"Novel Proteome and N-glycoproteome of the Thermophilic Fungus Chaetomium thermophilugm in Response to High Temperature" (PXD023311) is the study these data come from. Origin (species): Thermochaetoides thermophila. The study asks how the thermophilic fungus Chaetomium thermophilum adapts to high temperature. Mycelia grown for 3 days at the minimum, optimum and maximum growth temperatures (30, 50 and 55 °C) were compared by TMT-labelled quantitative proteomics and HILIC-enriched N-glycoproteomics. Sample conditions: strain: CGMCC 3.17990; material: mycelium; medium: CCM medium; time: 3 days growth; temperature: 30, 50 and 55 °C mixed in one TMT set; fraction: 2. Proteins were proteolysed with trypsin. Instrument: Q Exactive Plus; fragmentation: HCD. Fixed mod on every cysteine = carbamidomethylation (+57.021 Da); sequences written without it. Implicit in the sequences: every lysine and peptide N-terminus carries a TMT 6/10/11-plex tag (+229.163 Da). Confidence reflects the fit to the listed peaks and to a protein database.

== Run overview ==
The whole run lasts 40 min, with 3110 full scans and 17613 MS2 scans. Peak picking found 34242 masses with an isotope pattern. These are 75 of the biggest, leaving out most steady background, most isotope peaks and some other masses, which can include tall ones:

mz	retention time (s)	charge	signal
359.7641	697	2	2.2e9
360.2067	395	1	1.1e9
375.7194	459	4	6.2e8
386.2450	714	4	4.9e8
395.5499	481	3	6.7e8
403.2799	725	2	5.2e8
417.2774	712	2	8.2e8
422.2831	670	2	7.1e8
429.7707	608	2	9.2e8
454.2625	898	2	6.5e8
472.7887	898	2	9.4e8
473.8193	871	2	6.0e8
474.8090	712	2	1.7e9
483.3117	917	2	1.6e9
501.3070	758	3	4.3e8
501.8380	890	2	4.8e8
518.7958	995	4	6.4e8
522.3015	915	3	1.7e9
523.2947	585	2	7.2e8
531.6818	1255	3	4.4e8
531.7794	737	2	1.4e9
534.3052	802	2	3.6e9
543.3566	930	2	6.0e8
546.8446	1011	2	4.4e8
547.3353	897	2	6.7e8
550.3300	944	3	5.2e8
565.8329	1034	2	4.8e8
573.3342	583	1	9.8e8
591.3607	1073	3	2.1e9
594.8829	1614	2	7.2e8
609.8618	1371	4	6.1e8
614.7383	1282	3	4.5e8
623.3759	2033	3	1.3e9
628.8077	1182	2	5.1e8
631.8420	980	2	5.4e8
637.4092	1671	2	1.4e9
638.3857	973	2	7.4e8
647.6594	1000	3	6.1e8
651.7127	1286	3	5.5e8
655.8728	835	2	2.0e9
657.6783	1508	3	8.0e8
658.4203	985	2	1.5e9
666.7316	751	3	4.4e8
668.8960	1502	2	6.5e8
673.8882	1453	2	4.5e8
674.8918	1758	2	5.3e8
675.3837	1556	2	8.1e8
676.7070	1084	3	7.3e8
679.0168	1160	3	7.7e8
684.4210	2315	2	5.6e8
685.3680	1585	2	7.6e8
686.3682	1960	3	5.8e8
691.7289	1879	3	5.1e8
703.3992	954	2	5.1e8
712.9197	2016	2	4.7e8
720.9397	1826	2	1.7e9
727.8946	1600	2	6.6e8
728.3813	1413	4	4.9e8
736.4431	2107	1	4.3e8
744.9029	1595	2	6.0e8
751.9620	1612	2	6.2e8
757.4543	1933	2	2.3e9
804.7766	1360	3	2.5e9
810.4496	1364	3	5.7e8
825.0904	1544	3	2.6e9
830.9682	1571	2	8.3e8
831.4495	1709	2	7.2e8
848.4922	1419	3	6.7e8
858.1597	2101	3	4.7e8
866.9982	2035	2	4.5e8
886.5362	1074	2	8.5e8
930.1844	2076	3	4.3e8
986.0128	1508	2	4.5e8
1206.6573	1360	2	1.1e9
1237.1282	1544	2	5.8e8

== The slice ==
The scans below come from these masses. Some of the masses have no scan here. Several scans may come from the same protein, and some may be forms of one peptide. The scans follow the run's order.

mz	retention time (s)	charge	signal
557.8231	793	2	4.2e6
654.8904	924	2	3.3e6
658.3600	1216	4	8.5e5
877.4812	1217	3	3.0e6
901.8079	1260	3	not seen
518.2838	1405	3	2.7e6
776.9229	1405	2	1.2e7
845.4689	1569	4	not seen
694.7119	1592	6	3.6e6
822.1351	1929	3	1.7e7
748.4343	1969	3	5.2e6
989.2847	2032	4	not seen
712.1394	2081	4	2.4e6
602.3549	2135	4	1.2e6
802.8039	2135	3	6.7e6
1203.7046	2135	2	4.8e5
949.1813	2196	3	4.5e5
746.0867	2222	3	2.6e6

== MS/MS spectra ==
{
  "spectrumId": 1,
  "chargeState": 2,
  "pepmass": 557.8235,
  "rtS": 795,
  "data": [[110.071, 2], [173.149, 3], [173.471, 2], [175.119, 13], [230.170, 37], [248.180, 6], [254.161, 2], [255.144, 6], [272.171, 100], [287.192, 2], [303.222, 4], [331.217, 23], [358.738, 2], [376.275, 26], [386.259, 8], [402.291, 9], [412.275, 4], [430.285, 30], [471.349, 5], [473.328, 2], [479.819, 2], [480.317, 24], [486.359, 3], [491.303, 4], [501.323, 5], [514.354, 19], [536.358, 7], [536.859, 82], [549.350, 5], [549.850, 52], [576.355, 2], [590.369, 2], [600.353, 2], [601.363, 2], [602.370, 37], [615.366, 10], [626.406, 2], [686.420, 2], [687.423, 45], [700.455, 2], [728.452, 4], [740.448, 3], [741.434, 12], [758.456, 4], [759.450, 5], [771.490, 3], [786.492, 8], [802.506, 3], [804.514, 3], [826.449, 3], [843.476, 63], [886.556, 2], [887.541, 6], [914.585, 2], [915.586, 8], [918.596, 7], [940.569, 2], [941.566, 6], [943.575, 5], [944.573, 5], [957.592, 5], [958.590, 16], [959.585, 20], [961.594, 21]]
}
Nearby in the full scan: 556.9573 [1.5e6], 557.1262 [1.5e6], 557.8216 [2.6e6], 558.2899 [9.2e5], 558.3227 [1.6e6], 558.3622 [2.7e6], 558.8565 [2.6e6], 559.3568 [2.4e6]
Ions assigned:
  175.119 y1
  230.170 intact tag
  254.161 y2-H2O
  255.144 y2-NH3
  272.171 y2
  303.222 a1
  331.217 b1
  402.291 a2
  412.275 b2-H2O
  430.285 b2
  473.328 a3
  501.323 b3
  615.366 b4
  700.455 a5
  728.452 b5
  826.449 b6-NH3
  843.476 b6
Candidate: TVANIDPR, probability 90%

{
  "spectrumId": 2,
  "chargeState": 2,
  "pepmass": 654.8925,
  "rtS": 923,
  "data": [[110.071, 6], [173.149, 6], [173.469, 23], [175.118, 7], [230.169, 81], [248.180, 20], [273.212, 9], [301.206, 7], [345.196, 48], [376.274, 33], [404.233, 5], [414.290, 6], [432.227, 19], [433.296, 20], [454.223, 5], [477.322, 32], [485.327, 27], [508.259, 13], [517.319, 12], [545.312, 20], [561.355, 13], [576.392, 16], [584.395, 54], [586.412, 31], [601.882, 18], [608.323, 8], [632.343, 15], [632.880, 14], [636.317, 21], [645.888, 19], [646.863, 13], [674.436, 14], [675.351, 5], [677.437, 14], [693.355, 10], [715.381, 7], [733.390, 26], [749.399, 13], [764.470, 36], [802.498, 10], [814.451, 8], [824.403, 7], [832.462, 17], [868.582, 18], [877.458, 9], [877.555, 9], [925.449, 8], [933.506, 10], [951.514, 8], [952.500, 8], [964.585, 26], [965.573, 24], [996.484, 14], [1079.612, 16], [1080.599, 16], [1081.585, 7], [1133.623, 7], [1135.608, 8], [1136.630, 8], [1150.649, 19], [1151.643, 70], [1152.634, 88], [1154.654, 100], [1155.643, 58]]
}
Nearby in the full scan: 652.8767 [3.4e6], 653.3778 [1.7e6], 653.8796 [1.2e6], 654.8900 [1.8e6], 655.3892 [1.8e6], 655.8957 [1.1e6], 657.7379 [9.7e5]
Ions assigned:
  230.169 intact tag
  345.196 b1
  376.274 y1
  404.233 a2
  432.227 b2
  477.322 y2
  517.319 a3
  545.312 b3
  576.392 y3
  632.343 b4
  645.888 parent-H2O 2+
  677.437 y4
  715.381 b5-H2O
  733.390 b5
  764.470 y5
  814.451 b6-H2O
  832.462 b6
  877.555 y6
  933.506 b7
  964.585 y7
Candidate: DSLSTVTK, probability 99%

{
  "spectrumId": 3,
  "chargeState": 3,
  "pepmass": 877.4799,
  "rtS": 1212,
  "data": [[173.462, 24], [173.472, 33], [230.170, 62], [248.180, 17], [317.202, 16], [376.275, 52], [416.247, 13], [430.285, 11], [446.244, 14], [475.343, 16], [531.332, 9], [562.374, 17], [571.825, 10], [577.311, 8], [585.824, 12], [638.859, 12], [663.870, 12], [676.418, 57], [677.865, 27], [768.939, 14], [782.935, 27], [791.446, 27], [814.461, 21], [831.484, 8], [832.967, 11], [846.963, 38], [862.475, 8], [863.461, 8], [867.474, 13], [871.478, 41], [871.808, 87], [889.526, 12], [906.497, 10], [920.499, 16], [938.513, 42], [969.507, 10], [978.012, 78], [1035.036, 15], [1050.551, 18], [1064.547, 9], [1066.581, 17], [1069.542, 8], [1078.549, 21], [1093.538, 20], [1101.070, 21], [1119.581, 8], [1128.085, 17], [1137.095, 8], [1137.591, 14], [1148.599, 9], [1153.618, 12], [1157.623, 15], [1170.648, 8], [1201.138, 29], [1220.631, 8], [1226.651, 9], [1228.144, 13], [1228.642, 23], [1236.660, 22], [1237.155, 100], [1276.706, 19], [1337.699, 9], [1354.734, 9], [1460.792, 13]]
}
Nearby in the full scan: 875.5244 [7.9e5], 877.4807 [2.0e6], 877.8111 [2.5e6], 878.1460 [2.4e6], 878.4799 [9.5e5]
Ions assigned:
  230.170 intact tag
  317.202 b1
  376.275 y1
  416.247 b6 2+
  430.285 b2
  475.343 y2
  531.332 b3
  562.374 y3
  577.311 b9-NH3 2+
  585.824 b9 2+
  638.859 y9 2+
  676.418 y4
  677.865 b11 2+
  782.935 b13 2+
  791.446 y5
  814.461 b6-NH3
  831.484 b6
  846.963 b14 2+
  871.478 parent-H2O 3+
  871.808 parent-NH3 3+
  920.499 b15 2+
  938.513 y6
  969.507 b16-NH3 2+
  978.012 b16 2+
  1035.036 b17 2+
  1050.551 y17 2+
  1066.581 y7
  1069.542 b18-H2O 2+
  1078.549 b18 2+
  1101.070 y18 2+
  1128.085 b19 2+
  1153.618 b9-NH3
  1157.623 y19 2+
  1170.648 b9
  1276.706 y9
  1337.699 b11-NH3
  1354.734 b11
  1460.792 y11
Candidate: SLTGSRPNQPSPLQFDNSVK, probability 99%

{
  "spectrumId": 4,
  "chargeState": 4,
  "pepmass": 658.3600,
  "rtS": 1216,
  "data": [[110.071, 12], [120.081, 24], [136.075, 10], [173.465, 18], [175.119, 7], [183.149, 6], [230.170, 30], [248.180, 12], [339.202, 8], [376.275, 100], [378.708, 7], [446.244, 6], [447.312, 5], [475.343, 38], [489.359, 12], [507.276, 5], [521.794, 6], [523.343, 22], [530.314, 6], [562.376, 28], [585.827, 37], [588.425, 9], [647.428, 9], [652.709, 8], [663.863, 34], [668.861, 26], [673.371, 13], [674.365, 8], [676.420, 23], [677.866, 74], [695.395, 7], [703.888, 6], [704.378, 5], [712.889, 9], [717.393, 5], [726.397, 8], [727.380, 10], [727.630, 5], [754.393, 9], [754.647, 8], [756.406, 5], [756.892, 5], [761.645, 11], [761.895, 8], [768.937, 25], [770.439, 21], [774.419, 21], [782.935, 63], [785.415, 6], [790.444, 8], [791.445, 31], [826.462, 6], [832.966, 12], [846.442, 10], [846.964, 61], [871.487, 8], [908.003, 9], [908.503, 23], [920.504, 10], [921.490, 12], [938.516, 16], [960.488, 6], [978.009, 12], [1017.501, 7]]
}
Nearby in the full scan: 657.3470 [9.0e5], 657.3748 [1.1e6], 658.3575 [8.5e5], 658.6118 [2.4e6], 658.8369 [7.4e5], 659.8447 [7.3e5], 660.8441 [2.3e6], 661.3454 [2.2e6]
Same neutral mass as scan 3, at another charge and at about the same time. The peaks in common include that scan's b15 2+, b16 2+, y1, y2, y3, y4, y5 and y6.
Ions assigned:
  120.081 Imm-F
  230.170 intact tag
  339.202 internal-PLQ
  376.275 y1
  475.343 y2
  521.794 b8 2+
  562.376 y3
  585.827 b9 2+
  668.861 b11-H2O 2+
  673.371 y10-H2O 2+
  676.420 y4
  677.866 b11 2+
  717.393 b12-H2O 2+
  726.397 b12 2+
  774.419 y5-NH3
  782.935 b13 2+
  791.445 y5
  846.964 b14 2+
  920.504 b15 2+
  921.490 y6-NH3
  938.516 y6
  978.009 b16 2+
Candidate: SLTGSRPNQPSPLQFDNSVK, probability 99%

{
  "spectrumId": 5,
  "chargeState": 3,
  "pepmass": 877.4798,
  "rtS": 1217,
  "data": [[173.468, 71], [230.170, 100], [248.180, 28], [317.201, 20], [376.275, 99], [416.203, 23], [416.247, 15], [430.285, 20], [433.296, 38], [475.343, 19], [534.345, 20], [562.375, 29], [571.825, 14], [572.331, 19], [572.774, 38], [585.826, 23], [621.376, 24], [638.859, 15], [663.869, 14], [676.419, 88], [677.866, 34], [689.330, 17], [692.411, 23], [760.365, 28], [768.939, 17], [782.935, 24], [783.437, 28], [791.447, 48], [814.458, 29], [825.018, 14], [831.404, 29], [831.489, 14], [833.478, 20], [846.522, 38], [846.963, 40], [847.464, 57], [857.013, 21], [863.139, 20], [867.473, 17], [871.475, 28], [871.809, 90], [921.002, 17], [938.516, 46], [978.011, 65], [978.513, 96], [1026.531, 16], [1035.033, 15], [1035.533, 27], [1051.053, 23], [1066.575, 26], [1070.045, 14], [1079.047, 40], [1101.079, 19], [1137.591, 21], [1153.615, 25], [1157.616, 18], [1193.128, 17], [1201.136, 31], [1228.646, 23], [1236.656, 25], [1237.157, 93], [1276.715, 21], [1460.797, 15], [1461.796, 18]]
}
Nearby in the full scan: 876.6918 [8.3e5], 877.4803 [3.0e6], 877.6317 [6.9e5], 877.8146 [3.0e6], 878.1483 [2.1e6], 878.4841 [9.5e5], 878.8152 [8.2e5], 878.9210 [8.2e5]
The same precursor as scan 3 and at about the same time. Recurring here: scan 3's y5, y6, y7, y9, y9 2+, y11, y18 2+ and y19 2+.
Ions assigned:
  230.170 intact tag
  317.201 b1
  376.275 y1
  416.247 b6 2+
  430.285 b2
  475.343 y2
  562.375 y3
  585.826 b9 2+
  638.859 y9 2+
  676.419 y4
  677.866 b11 2+
  782.935 b13 2+
  783.437 b13 2+ M+1
  791.447 y5
  814.458 b6-NH3
  831.489 b6
  846.963 b14 2+
  847.464 b14 2+ M+1
  871.475 parent-H2O 3+
  871.809 parent-NH3 3+
  938.516 y6
  978.011 b16 2+
  978.513 b16 2+ M+1
  1026.531 b17-NH3 2+
  1035.033 b17 2+
  1035.533 b17 2+ M+1
  1066.575 y7
  1070.045 b18-NH3 2+
  1101.079 y18 2+
  1153.615 b9-NH3
  1157.616 y19 2+
  1276.715 y9
  1460.797 y11
  1461.796 y11 M+1
Candidate: SLTGSRPNQPSPLQFDNSVK, probability 99%

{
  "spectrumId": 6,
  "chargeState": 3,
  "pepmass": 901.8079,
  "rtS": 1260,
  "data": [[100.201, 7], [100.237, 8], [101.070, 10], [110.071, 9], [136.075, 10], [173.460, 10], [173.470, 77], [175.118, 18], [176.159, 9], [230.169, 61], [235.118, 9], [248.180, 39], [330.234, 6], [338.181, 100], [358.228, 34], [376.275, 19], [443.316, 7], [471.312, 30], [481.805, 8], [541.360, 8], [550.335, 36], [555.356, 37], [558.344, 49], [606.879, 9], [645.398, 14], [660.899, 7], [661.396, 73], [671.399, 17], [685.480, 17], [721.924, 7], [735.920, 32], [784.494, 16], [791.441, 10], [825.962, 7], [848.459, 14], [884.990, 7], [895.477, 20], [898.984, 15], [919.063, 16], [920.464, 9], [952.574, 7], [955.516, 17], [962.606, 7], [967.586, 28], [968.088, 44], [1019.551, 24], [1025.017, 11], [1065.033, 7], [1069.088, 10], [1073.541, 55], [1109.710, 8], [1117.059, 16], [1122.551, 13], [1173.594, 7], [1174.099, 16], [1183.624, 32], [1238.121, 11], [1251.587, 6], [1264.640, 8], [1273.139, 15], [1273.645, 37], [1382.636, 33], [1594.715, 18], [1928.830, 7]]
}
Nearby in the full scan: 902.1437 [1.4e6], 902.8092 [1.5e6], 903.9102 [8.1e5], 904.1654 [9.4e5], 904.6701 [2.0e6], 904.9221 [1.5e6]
Ions assigned:
  101.070 Imm-Q
  136.075 Imm-Y
  175.118 y1
  230.169 intact tag
  330.234 a1
  338.181 y2
  358.228 b1
  443.316 a2
  471.312 b2
  555.356 b6 2+
  558.344 b3
  661.396 b8 2+
  791.441 b10 2+
  848.459 b11 2+
  898.984 b12 2+
  955.516 b13 2+
  1019.551 b14 2+
  1025.017 y15 2+
  1065.033 y16-NH3 2+
  1069.088 b15 2+
  1073.541 y16 2+
  1109.710 b6
  1117.059 y17 2+
  1122.551 y9
  1173.594 y18 2+
  1174.099 y18 2+ M+1
  1183.624 b17 2+
  1251.587 y10
  1382.636 y11
  1594.715 y13
Candidate: QLSPPKPDMENTIQVNDYR, probability 99%

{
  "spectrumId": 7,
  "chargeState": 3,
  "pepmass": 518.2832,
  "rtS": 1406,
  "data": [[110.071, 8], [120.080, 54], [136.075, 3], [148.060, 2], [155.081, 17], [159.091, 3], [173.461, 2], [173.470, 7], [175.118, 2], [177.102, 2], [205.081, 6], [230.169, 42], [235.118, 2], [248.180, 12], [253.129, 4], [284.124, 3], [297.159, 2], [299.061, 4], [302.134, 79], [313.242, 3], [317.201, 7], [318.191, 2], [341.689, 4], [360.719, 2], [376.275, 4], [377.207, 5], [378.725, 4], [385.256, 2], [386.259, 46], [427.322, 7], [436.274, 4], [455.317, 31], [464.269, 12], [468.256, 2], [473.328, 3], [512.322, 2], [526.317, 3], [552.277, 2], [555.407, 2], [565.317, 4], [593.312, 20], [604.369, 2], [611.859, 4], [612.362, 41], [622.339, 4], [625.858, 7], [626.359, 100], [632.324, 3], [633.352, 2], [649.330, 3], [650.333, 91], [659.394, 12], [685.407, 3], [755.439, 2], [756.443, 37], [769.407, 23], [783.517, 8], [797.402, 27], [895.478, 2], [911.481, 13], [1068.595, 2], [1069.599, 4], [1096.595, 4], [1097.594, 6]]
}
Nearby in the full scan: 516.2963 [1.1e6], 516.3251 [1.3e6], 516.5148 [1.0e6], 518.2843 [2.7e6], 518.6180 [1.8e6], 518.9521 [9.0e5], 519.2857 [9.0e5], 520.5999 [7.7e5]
Ions assigned:
  120.080 Imm-F
  148.060 y1
  155.081 internal-PG
  205.081 y2
  230.169 intact tag
  284.124 y3-H2O
  302.134 y3
  317.201 b1
  378.725 y5 2+
  427.322 internal-PK-CO
  436.274 a2
  455.317 internal-PK
  464.269 b2
  565.317 a3
  593.312 b3
  622.339 a4
  626.359 b7 2+
  632.324 b4-H2O
  650.333 b4
  659.394 y4
  756.443 y5
  769.407 a5
  797.402 b5
Candidate: SFEGFPKPGE, probability 99%

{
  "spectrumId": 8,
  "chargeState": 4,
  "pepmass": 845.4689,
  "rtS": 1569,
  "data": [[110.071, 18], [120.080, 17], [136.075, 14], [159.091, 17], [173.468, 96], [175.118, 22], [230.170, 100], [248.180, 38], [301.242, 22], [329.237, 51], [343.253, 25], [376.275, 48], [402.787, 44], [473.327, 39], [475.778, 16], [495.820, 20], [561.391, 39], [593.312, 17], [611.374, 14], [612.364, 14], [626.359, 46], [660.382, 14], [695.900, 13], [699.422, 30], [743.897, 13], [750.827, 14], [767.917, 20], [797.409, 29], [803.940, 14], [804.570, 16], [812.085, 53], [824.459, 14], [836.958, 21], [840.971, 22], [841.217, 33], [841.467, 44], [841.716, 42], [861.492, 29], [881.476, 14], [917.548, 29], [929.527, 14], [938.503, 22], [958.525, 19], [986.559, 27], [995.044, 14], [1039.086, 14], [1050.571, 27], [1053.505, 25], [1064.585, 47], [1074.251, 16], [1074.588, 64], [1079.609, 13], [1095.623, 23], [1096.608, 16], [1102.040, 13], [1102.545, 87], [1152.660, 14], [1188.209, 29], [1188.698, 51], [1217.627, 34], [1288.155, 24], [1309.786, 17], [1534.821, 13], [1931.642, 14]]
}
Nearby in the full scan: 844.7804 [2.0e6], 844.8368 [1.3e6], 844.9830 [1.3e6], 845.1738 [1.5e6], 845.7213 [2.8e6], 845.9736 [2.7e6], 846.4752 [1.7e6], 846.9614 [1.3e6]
Against scan 7, the neutral mass is about 1826.02 Da heavier. Shared peaks include scan 7's b3, b5 and b7 2+.
Ions assigned:
  120.080 Imm-F
  230.170 intact tag
  376.275 y1
  402.787 y3 2+
  495.820 y5 2+
  593.312 b3
  626.359 b7 2+
  660.382 y8 2+
  695.900 y9 2+
  767.917 b10 2+
  797.409 b5
  804.570 y3
  824.459 b11 2+
  840.971 parent-H2O 4+
  841.217 parent-NH3 4+
  841.467 parent-NH3 4+ M+1
  841.716 parent-NH3 4+ M+2
  861.492 y18 3+
  881.476 b12 2+
  929.527 y20 3+
  938.503 b13 2+
  995.044 b14 2+
  1064.585 y16 2+
  1288.155 b20 2+
  1534.821 b10
Candidate: SFEGFPKPGEINNLAAEEADKAK, probability 99%

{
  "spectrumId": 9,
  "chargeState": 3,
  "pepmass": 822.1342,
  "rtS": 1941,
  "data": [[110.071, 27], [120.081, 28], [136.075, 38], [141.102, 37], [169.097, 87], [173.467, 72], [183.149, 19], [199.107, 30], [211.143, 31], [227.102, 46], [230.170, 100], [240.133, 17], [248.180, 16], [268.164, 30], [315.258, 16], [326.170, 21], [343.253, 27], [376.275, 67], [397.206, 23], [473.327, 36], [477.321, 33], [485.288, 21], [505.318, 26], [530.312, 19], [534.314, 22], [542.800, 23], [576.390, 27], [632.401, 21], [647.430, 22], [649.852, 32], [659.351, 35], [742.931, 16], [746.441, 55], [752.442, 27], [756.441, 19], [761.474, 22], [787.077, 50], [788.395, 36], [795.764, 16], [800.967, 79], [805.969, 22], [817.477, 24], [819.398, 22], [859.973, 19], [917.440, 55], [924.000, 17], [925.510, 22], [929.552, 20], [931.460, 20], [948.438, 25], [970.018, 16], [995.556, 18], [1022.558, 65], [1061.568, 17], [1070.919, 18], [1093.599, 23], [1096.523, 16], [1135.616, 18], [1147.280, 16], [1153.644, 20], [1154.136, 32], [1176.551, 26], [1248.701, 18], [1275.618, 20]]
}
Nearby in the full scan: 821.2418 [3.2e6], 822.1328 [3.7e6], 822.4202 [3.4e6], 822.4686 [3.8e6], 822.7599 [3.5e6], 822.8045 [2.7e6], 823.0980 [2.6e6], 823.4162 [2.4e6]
Ions assigned:
  136.075 Imm-Y
  230.170 intact tag
  315.258 a1
  343.253 b1
  376.275 y1
  477.321 y2
  576.390 y3
  647.430 y4
  761.474 y5
  1061.568 y18 2+
  1135.616 b8
  1248.701 b9
Candidate: IVSQYSN(+0.98)LLGPMAVNAVTK, probability 55%; alternatively IVSQ(+0.98)YSNLLGPMAVNAVTK, probability 10%; alternatively other, probability 35%
The site of the modification is ambiguous.

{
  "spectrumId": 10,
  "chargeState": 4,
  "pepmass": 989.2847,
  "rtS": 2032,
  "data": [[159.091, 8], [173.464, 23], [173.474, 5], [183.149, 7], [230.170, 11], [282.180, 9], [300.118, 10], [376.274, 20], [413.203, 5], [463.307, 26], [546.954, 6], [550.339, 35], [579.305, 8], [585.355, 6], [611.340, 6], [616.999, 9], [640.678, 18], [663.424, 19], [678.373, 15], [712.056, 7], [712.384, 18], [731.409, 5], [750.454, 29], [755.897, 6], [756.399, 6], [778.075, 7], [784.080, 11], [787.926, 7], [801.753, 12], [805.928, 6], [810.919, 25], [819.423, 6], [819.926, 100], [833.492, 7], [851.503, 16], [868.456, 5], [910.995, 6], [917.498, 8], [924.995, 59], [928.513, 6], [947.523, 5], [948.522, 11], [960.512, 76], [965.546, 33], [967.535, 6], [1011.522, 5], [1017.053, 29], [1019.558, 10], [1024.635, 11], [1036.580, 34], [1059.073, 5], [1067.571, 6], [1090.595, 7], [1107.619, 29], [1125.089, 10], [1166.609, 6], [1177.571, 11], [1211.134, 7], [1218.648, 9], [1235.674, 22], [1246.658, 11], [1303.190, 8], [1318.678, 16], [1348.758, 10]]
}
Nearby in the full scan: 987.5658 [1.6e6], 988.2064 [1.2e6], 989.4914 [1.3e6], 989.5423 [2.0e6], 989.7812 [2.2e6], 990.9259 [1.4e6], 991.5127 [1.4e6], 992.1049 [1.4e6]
Ions assigned:
  230.170 intact tag
  282.180 internal-PIA
  376.274 y1
  463.307 y2
  550.339 y3
  585.355 b5
  611.340 internal-PIALTD
  663.424 y4
  712.384 b12 2+
  750.454 y5
  755.897 b13 2+
  756.399 b13 2+ M+1
  810.919 b14-H2O 2+
  819.926 b14 2+
  833.492 y6-H2O
  851.503 y6
  868.456 b15 2+
  924.995 b16 2+
  948.522 y7-NH3
  960.512 b17 2+
  965.546 y7
  1017.053 b18 2+
  1019.558 y8-NH3
  1024.635 b9
  1036.580 y8
  1059.073 b19-NH3 2+
  1067.571 b19 2+
  1107.619 y9
  1125.089 b20 2+
  1166.609 b21-H2O 2+
  1211.134 b22 2+
  1218.648 y10-NH3
  1235.674 y10
  1246.658 b23 2+
  1303.190 b24 2+
  1348.758 y11
Candidate: AAAAAVQVLHDM(+15.99)SQPIALTDTAALLQAANTSLSSK selected as M+1, probability 98%

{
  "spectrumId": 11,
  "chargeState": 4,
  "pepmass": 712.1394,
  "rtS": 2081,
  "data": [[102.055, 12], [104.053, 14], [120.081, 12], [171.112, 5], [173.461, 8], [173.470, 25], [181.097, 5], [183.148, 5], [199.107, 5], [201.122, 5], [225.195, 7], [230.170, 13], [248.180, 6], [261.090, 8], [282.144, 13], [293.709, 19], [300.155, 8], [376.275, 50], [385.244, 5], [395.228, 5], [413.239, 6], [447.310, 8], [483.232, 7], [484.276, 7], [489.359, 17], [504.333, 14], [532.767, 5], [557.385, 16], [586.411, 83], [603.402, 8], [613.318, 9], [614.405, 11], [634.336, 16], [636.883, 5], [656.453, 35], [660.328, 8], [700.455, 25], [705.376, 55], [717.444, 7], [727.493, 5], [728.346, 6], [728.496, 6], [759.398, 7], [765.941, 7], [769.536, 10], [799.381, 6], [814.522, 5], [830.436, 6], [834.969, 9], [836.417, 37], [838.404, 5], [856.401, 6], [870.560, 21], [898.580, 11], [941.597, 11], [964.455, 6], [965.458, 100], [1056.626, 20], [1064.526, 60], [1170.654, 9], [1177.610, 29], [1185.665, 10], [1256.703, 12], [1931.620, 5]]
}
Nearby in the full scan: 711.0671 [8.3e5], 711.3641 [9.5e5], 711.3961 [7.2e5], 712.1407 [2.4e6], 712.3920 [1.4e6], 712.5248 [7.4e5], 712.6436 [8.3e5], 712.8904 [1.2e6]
Ions assigned:
  102.055 Imm-E
  104.053 Imm-M
  120.081 Imm-F
  171.112 internal-GL
  181.097 internal-PT-H2O
  199.107 internal-PT
  230.170 intact tag
  261.090 internal-ME
  282.144 internal-PTT-H2O
  293.709 y3 2+
  300.155 internal-PTT
  376.275 y1
  413.239 internal-IPTT
  484.276 internal-PTTLA
  489.359 y2
  586.411 y3
  613.318 internal-PTTLAE
  634.336 b4
  700.455 y4
  705.376 b5
  834.969 y14 2+
  836.417 b6
  870.560 y6
  941.597 y7
  965.458 b7
  1056.626 y8
  1064.526 b8
  1177.610 b9
  1185.665 y9
  1256.703 y10
Candidate: AFADAMEVIPTTLAEN(+0.98)AGLNPIK, probability 99%

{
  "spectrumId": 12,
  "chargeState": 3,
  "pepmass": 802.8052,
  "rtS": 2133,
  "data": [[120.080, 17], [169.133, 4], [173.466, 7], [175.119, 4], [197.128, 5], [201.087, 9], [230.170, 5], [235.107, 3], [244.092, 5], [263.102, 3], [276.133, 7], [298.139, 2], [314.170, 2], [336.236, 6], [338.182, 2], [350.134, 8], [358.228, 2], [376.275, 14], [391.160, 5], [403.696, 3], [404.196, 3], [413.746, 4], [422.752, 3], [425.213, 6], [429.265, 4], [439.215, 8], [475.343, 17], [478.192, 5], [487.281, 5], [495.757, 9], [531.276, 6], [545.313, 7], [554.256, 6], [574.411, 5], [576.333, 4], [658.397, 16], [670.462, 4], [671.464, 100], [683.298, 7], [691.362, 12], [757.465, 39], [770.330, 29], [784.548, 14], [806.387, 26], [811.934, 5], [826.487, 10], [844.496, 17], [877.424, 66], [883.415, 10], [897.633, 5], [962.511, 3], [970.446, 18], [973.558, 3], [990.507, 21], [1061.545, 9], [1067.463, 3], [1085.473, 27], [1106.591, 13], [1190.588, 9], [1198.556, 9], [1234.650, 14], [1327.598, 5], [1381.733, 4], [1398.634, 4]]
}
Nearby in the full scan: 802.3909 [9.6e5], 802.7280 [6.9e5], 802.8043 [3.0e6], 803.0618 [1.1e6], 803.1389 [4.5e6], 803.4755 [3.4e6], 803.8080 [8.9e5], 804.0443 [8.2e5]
Ions assigned:
  120.080 Imm-F
  169.133 internal-PV-CO
  197.128 internal-PV
  230.170 intact tag
  235.107 internal-SF
  244.092 internal-DQ
  263.102 internal-FD
  276.133 internal-QF
  336.236 y4 2+
  350.134 internal-SFD
  376.275 y1
  391.160 internal-FDQ
  475.343 y2
  478.192 internal-SFDQ
  545.313 b3
  574.411 y3
  658.397 b4
  671.464 y4
  757.465 b5
  784.548 y5
  826.487 b6-H2O
  844.496 b6
  897.633 y6
  973.558 b7-H2O
  1106.591 b8
  1234.650 b9
Candidate: ISDIVSFDQFQLLPVVK, probability 99%

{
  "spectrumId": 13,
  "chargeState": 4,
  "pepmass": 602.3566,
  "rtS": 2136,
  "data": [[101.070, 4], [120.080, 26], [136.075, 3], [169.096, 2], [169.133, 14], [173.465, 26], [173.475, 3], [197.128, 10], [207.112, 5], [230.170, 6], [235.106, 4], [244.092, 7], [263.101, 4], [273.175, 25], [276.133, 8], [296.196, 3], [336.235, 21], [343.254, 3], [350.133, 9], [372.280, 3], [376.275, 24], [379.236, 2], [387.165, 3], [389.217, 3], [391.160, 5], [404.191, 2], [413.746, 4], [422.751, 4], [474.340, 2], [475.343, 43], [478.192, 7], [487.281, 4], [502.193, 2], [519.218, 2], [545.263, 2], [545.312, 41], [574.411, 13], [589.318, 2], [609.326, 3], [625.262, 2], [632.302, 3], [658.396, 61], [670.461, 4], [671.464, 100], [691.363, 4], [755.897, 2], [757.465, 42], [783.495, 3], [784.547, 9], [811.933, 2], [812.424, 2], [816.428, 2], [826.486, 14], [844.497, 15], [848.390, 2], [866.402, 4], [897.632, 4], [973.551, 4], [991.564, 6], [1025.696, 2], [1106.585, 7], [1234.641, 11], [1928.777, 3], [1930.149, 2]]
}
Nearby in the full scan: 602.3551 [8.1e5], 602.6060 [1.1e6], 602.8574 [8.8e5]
The same neutral mass as scan 12, at another charge and at about the same time. Shared peaks include scan 12's b9, y1, y2, y3, y4, y4 2+, y5 and y6.
Ions assigned:
  101.070 Imm-Q
  120.080 Imm-F
  169.133 internal-PV-CO
  197.128 internal-PV
  207.112 internal-SF-CO
  230.170 intact tag
  235.106 internal-SF
  244.092 internal-DQ
  263.101 internal-FD
  276.133 internal-QF
  296.196 internal-PVV
  336.235 y4 2+
  343.254 b1
  350.133 internal-SFD
  376.275 y1
  389.217 internal-FQL
  391.160 internal-FDQ
  404.191 internal-QFQ
  475.343 y2
  478.192 internal-SFDQ
  519.218 internal-DQFQ
  545.312 b3
  574.411 y3
  658.396 b4
  671.464 y4
  757.465 b5
  784.547 y5
  826.486 b6-H2O
  844.497 b6
  897.632 y6
  973.551 b7-H2O
  991.564 b7
  1025.696 y7
  1106.585 b8
  1234.641 b9
Candidate: ISDIVSFDQFQLLPVVK, probability 99%

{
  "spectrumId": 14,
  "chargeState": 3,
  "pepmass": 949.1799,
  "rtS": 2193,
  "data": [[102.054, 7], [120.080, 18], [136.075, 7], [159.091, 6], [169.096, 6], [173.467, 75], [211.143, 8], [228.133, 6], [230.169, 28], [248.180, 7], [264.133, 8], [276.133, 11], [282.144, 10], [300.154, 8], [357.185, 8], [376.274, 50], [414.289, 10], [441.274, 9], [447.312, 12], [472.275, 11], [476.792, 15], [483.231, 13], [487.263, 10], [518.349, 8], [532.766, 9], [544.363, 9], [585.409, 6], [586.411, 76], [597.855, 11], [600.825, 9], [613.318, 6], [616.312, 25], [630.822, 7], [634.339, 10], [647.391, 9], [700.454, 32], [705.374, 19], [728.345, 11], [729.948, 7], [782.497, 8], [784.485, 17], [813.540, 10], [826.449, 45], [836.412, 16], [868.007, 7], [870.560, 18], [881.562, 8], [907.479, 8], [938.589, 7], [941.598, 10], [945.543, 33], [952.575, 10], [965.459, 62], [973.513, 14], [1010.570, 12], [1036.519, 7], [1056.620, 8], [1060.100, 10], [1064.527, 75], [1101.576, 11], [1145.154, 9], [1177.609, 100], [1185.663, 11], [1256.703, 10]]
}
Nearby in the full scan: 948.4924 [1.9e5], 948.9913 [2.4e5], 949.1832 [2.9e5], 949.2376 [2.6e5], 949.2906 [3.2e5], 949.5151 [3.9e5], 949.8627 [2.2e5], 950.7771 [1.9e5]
The same neutral mass as scan 11, at another charge, but 2 min later. The peaks in common include scan 11's y1, y3, y4, y6, y7, y8, y9 and y10.
Ions assigned:
  102.054 Imm-E
  120.080 Imm-F
  211.143 internal-IP
  228.133 internal-LN
  230.169 intact tag
  282.144 internal-PTT-H2O
  300.154 internal-PTT
  376.274 y1
  586.411 y3
  613.318 internal-PTTLAE
  634.339 b4
  700.454 y4
  705.374 b5
  813.540 y5
  826.449 y14-NH3 2+
  836.412 b6
  870.560 y6
  941.598 y7
  965.459 b7
  1056.620 y8
  1064.527 b8
  1177.609 b9
  1185.663 y9
  1256.703 y10
Candidate: AFADAMEVIPTTLAEN(+0.98)AGLNPIK, probability 99%

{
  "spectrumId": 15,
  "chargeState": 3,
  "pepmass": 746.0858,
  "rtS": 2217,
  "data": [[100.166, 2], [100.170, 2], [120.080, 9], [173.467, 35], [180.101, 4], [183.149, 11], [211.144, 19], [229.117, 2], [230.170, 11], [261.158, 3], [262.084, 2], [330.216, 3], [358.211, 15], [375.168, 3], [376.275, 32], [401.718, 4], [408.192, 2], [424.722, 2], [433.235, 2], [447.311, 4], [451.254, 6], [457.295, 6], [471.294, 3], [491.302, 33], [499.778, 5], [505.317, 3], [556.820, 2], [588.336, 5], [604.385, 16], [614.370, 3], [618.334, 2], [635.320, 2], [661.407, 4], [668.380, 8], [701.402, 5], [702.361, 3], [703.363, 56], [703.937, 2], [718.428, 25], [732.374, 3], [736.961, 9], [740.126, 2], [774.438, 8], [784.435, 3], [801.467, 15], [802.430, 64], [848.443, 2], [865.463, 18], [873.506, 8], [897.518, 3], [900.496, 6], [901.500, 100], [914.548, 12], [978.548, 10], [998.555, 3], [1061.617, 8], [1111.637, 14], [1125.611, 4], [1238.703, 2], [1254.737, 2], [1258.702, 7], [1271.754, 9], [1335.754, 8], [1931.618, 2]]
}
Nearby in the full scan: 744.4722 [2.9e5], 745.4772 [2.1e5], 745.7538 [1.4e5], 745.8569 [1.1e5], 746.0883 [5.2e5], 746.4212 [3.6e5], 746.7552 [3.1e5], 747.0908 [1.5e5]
Ions assigned:
  120.080 Imm-F
  183.149 internal-PL-CO
  211.144 internal-PL
  229.117 internal-LD
  230.170 intact tag
  261.158 internal-LF
  262.084 internal-M(+15.99)N
  358.211 internal-PLF
  375.168 internal-LM(+15.99)N
  376.275 y1
  408.192 internal-FLM(+15.99)
  424.722 y5-NH3 2+
  433.235 y5 2+
  457.295 b3
  471.294 internal-PLFL
  491.302 y2
  588.336 b4
  604.385 y3
  618.334 internal-PLFLM(+15.99)
  668.380 y9 2+
  701.402 y4-NH3
  703.363 b5
  718.428 y4
  732.374 internal-PLFLM(+15.99)N
  774.438 a6
  801.467 y5-CH4SO
  802.430 b6
  848.443 y5-NH3
  865.463 y5
  873.506 a7
  901.500 b7
  914.548 y6-CH4SO
  978.548 y6
  998.555 b8
  1061.617 y7-CH4SO
  1111.637 b9
  1125.611 y7
  1238.703 y8
  1258.702 b10
  1271.754 y9-CH4SO
  1335.754 y9
Candidate: AGVMDVVPLFLM(+15.99)NLDK, probability 99%

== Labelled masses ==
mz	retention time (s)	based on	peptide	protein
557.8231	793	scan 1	TVANIDPR	RNA helicase (G0S512)
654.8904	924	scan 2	DSLSTVTK	Uncharacterized protein (G0S0J3)
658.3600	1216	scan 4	SLTGSRPNQPSPLQFDNSVK	Uncharacterized protein (G0S0J3)
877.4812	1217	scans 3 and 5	SLTGSRPNQPSPLQFDNSVK	Uncharacterized protein (G0S0J3)
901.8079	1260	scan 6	QLSPPKPDMENTIQVNDYR	T-complex protein 1 subunit delta (G0SBR0)
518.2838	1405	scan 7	SFEGFPKPGE	Peptide hydrolase (G0S7N9)
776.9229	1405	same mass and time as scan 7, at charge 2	SFEGFPKPGE	Peptide hydrolase (G0S7N9)
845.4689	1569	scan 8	SFEGFPKPGEINNLAAEEADKAK	Peptide hydrolase (G0S7N9)
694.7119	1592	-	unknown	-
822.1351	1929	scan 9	IVSQYSN(+0.98)LLGPMAVNAVTK (uncertain)	T-complex protein 1 subunit delta (G0SBR0), if the peptide is right
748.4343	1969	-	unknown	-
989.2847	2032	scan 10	AAAAAVQVLHDM(+15.99)SQPIALTDTAALLQAANTSLSSK selected as M+1	T-complex protein 1 subunit delta (G0SBR0)
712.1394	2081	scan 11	AFADAMEVIPTTLAEN(+0.98)AGLNPIK	T-complex protein 1 subunit delta (G0SBR0)
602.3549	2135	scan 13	ISDIVSFDQFQLLPVVK	RNA helicase (G0S512)
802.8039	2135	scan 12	ISDIVSFDQFQLLPVVK	RNA helicase (G0S512)
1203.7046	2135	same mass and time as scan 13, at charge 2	ISDIVSFDQFQLLPVVK	RNA helicase (G0S512)
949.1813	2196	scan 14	AFADAMEVIPTTLAEN(+0.98)AGLNPIK	T-complex protein 1 subunit delta (G0SBR0)
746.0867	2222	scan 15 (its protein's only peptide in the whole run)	AGVMDVVPLFLM(+15.99)NLDK	Hemerythrin-like domain-containing protein (G0SC01) (rests on one peptide)

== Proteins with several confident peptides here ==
- Scans 1, 12 and 13: 2 peptides of RNA helicase (CTHT_0023700, G0S512, Chaetomium thermophilum). These scans cover residues 75-82 and 136-152 of its 616 residues.
- Scans 2, 3, 4 and 5: 2 peptides of Uncharacterized protein (CTHT_0010220, G0S0J3, Chaetomium thermophilum). These scans cover residues 237-256 and 343-350 of its 882 residues.
- Scans 6, 10, 11 and 14: 3 peptides of T-complex protein 1 subunit delta (CTHT_0054460, G0SBR0, Chaetomium thermophilum). These scans cover residues 156-190, 270-288 and 470-492 of its 557 residues. Scan 9 may belong here too.
- Scans 7 and 8: 2 peptides of Peptide hydrolase (CTHT_0037000, G0S7N9, Chaetomium thermophilum). These scans cover residues 491-513 of its 528 residues.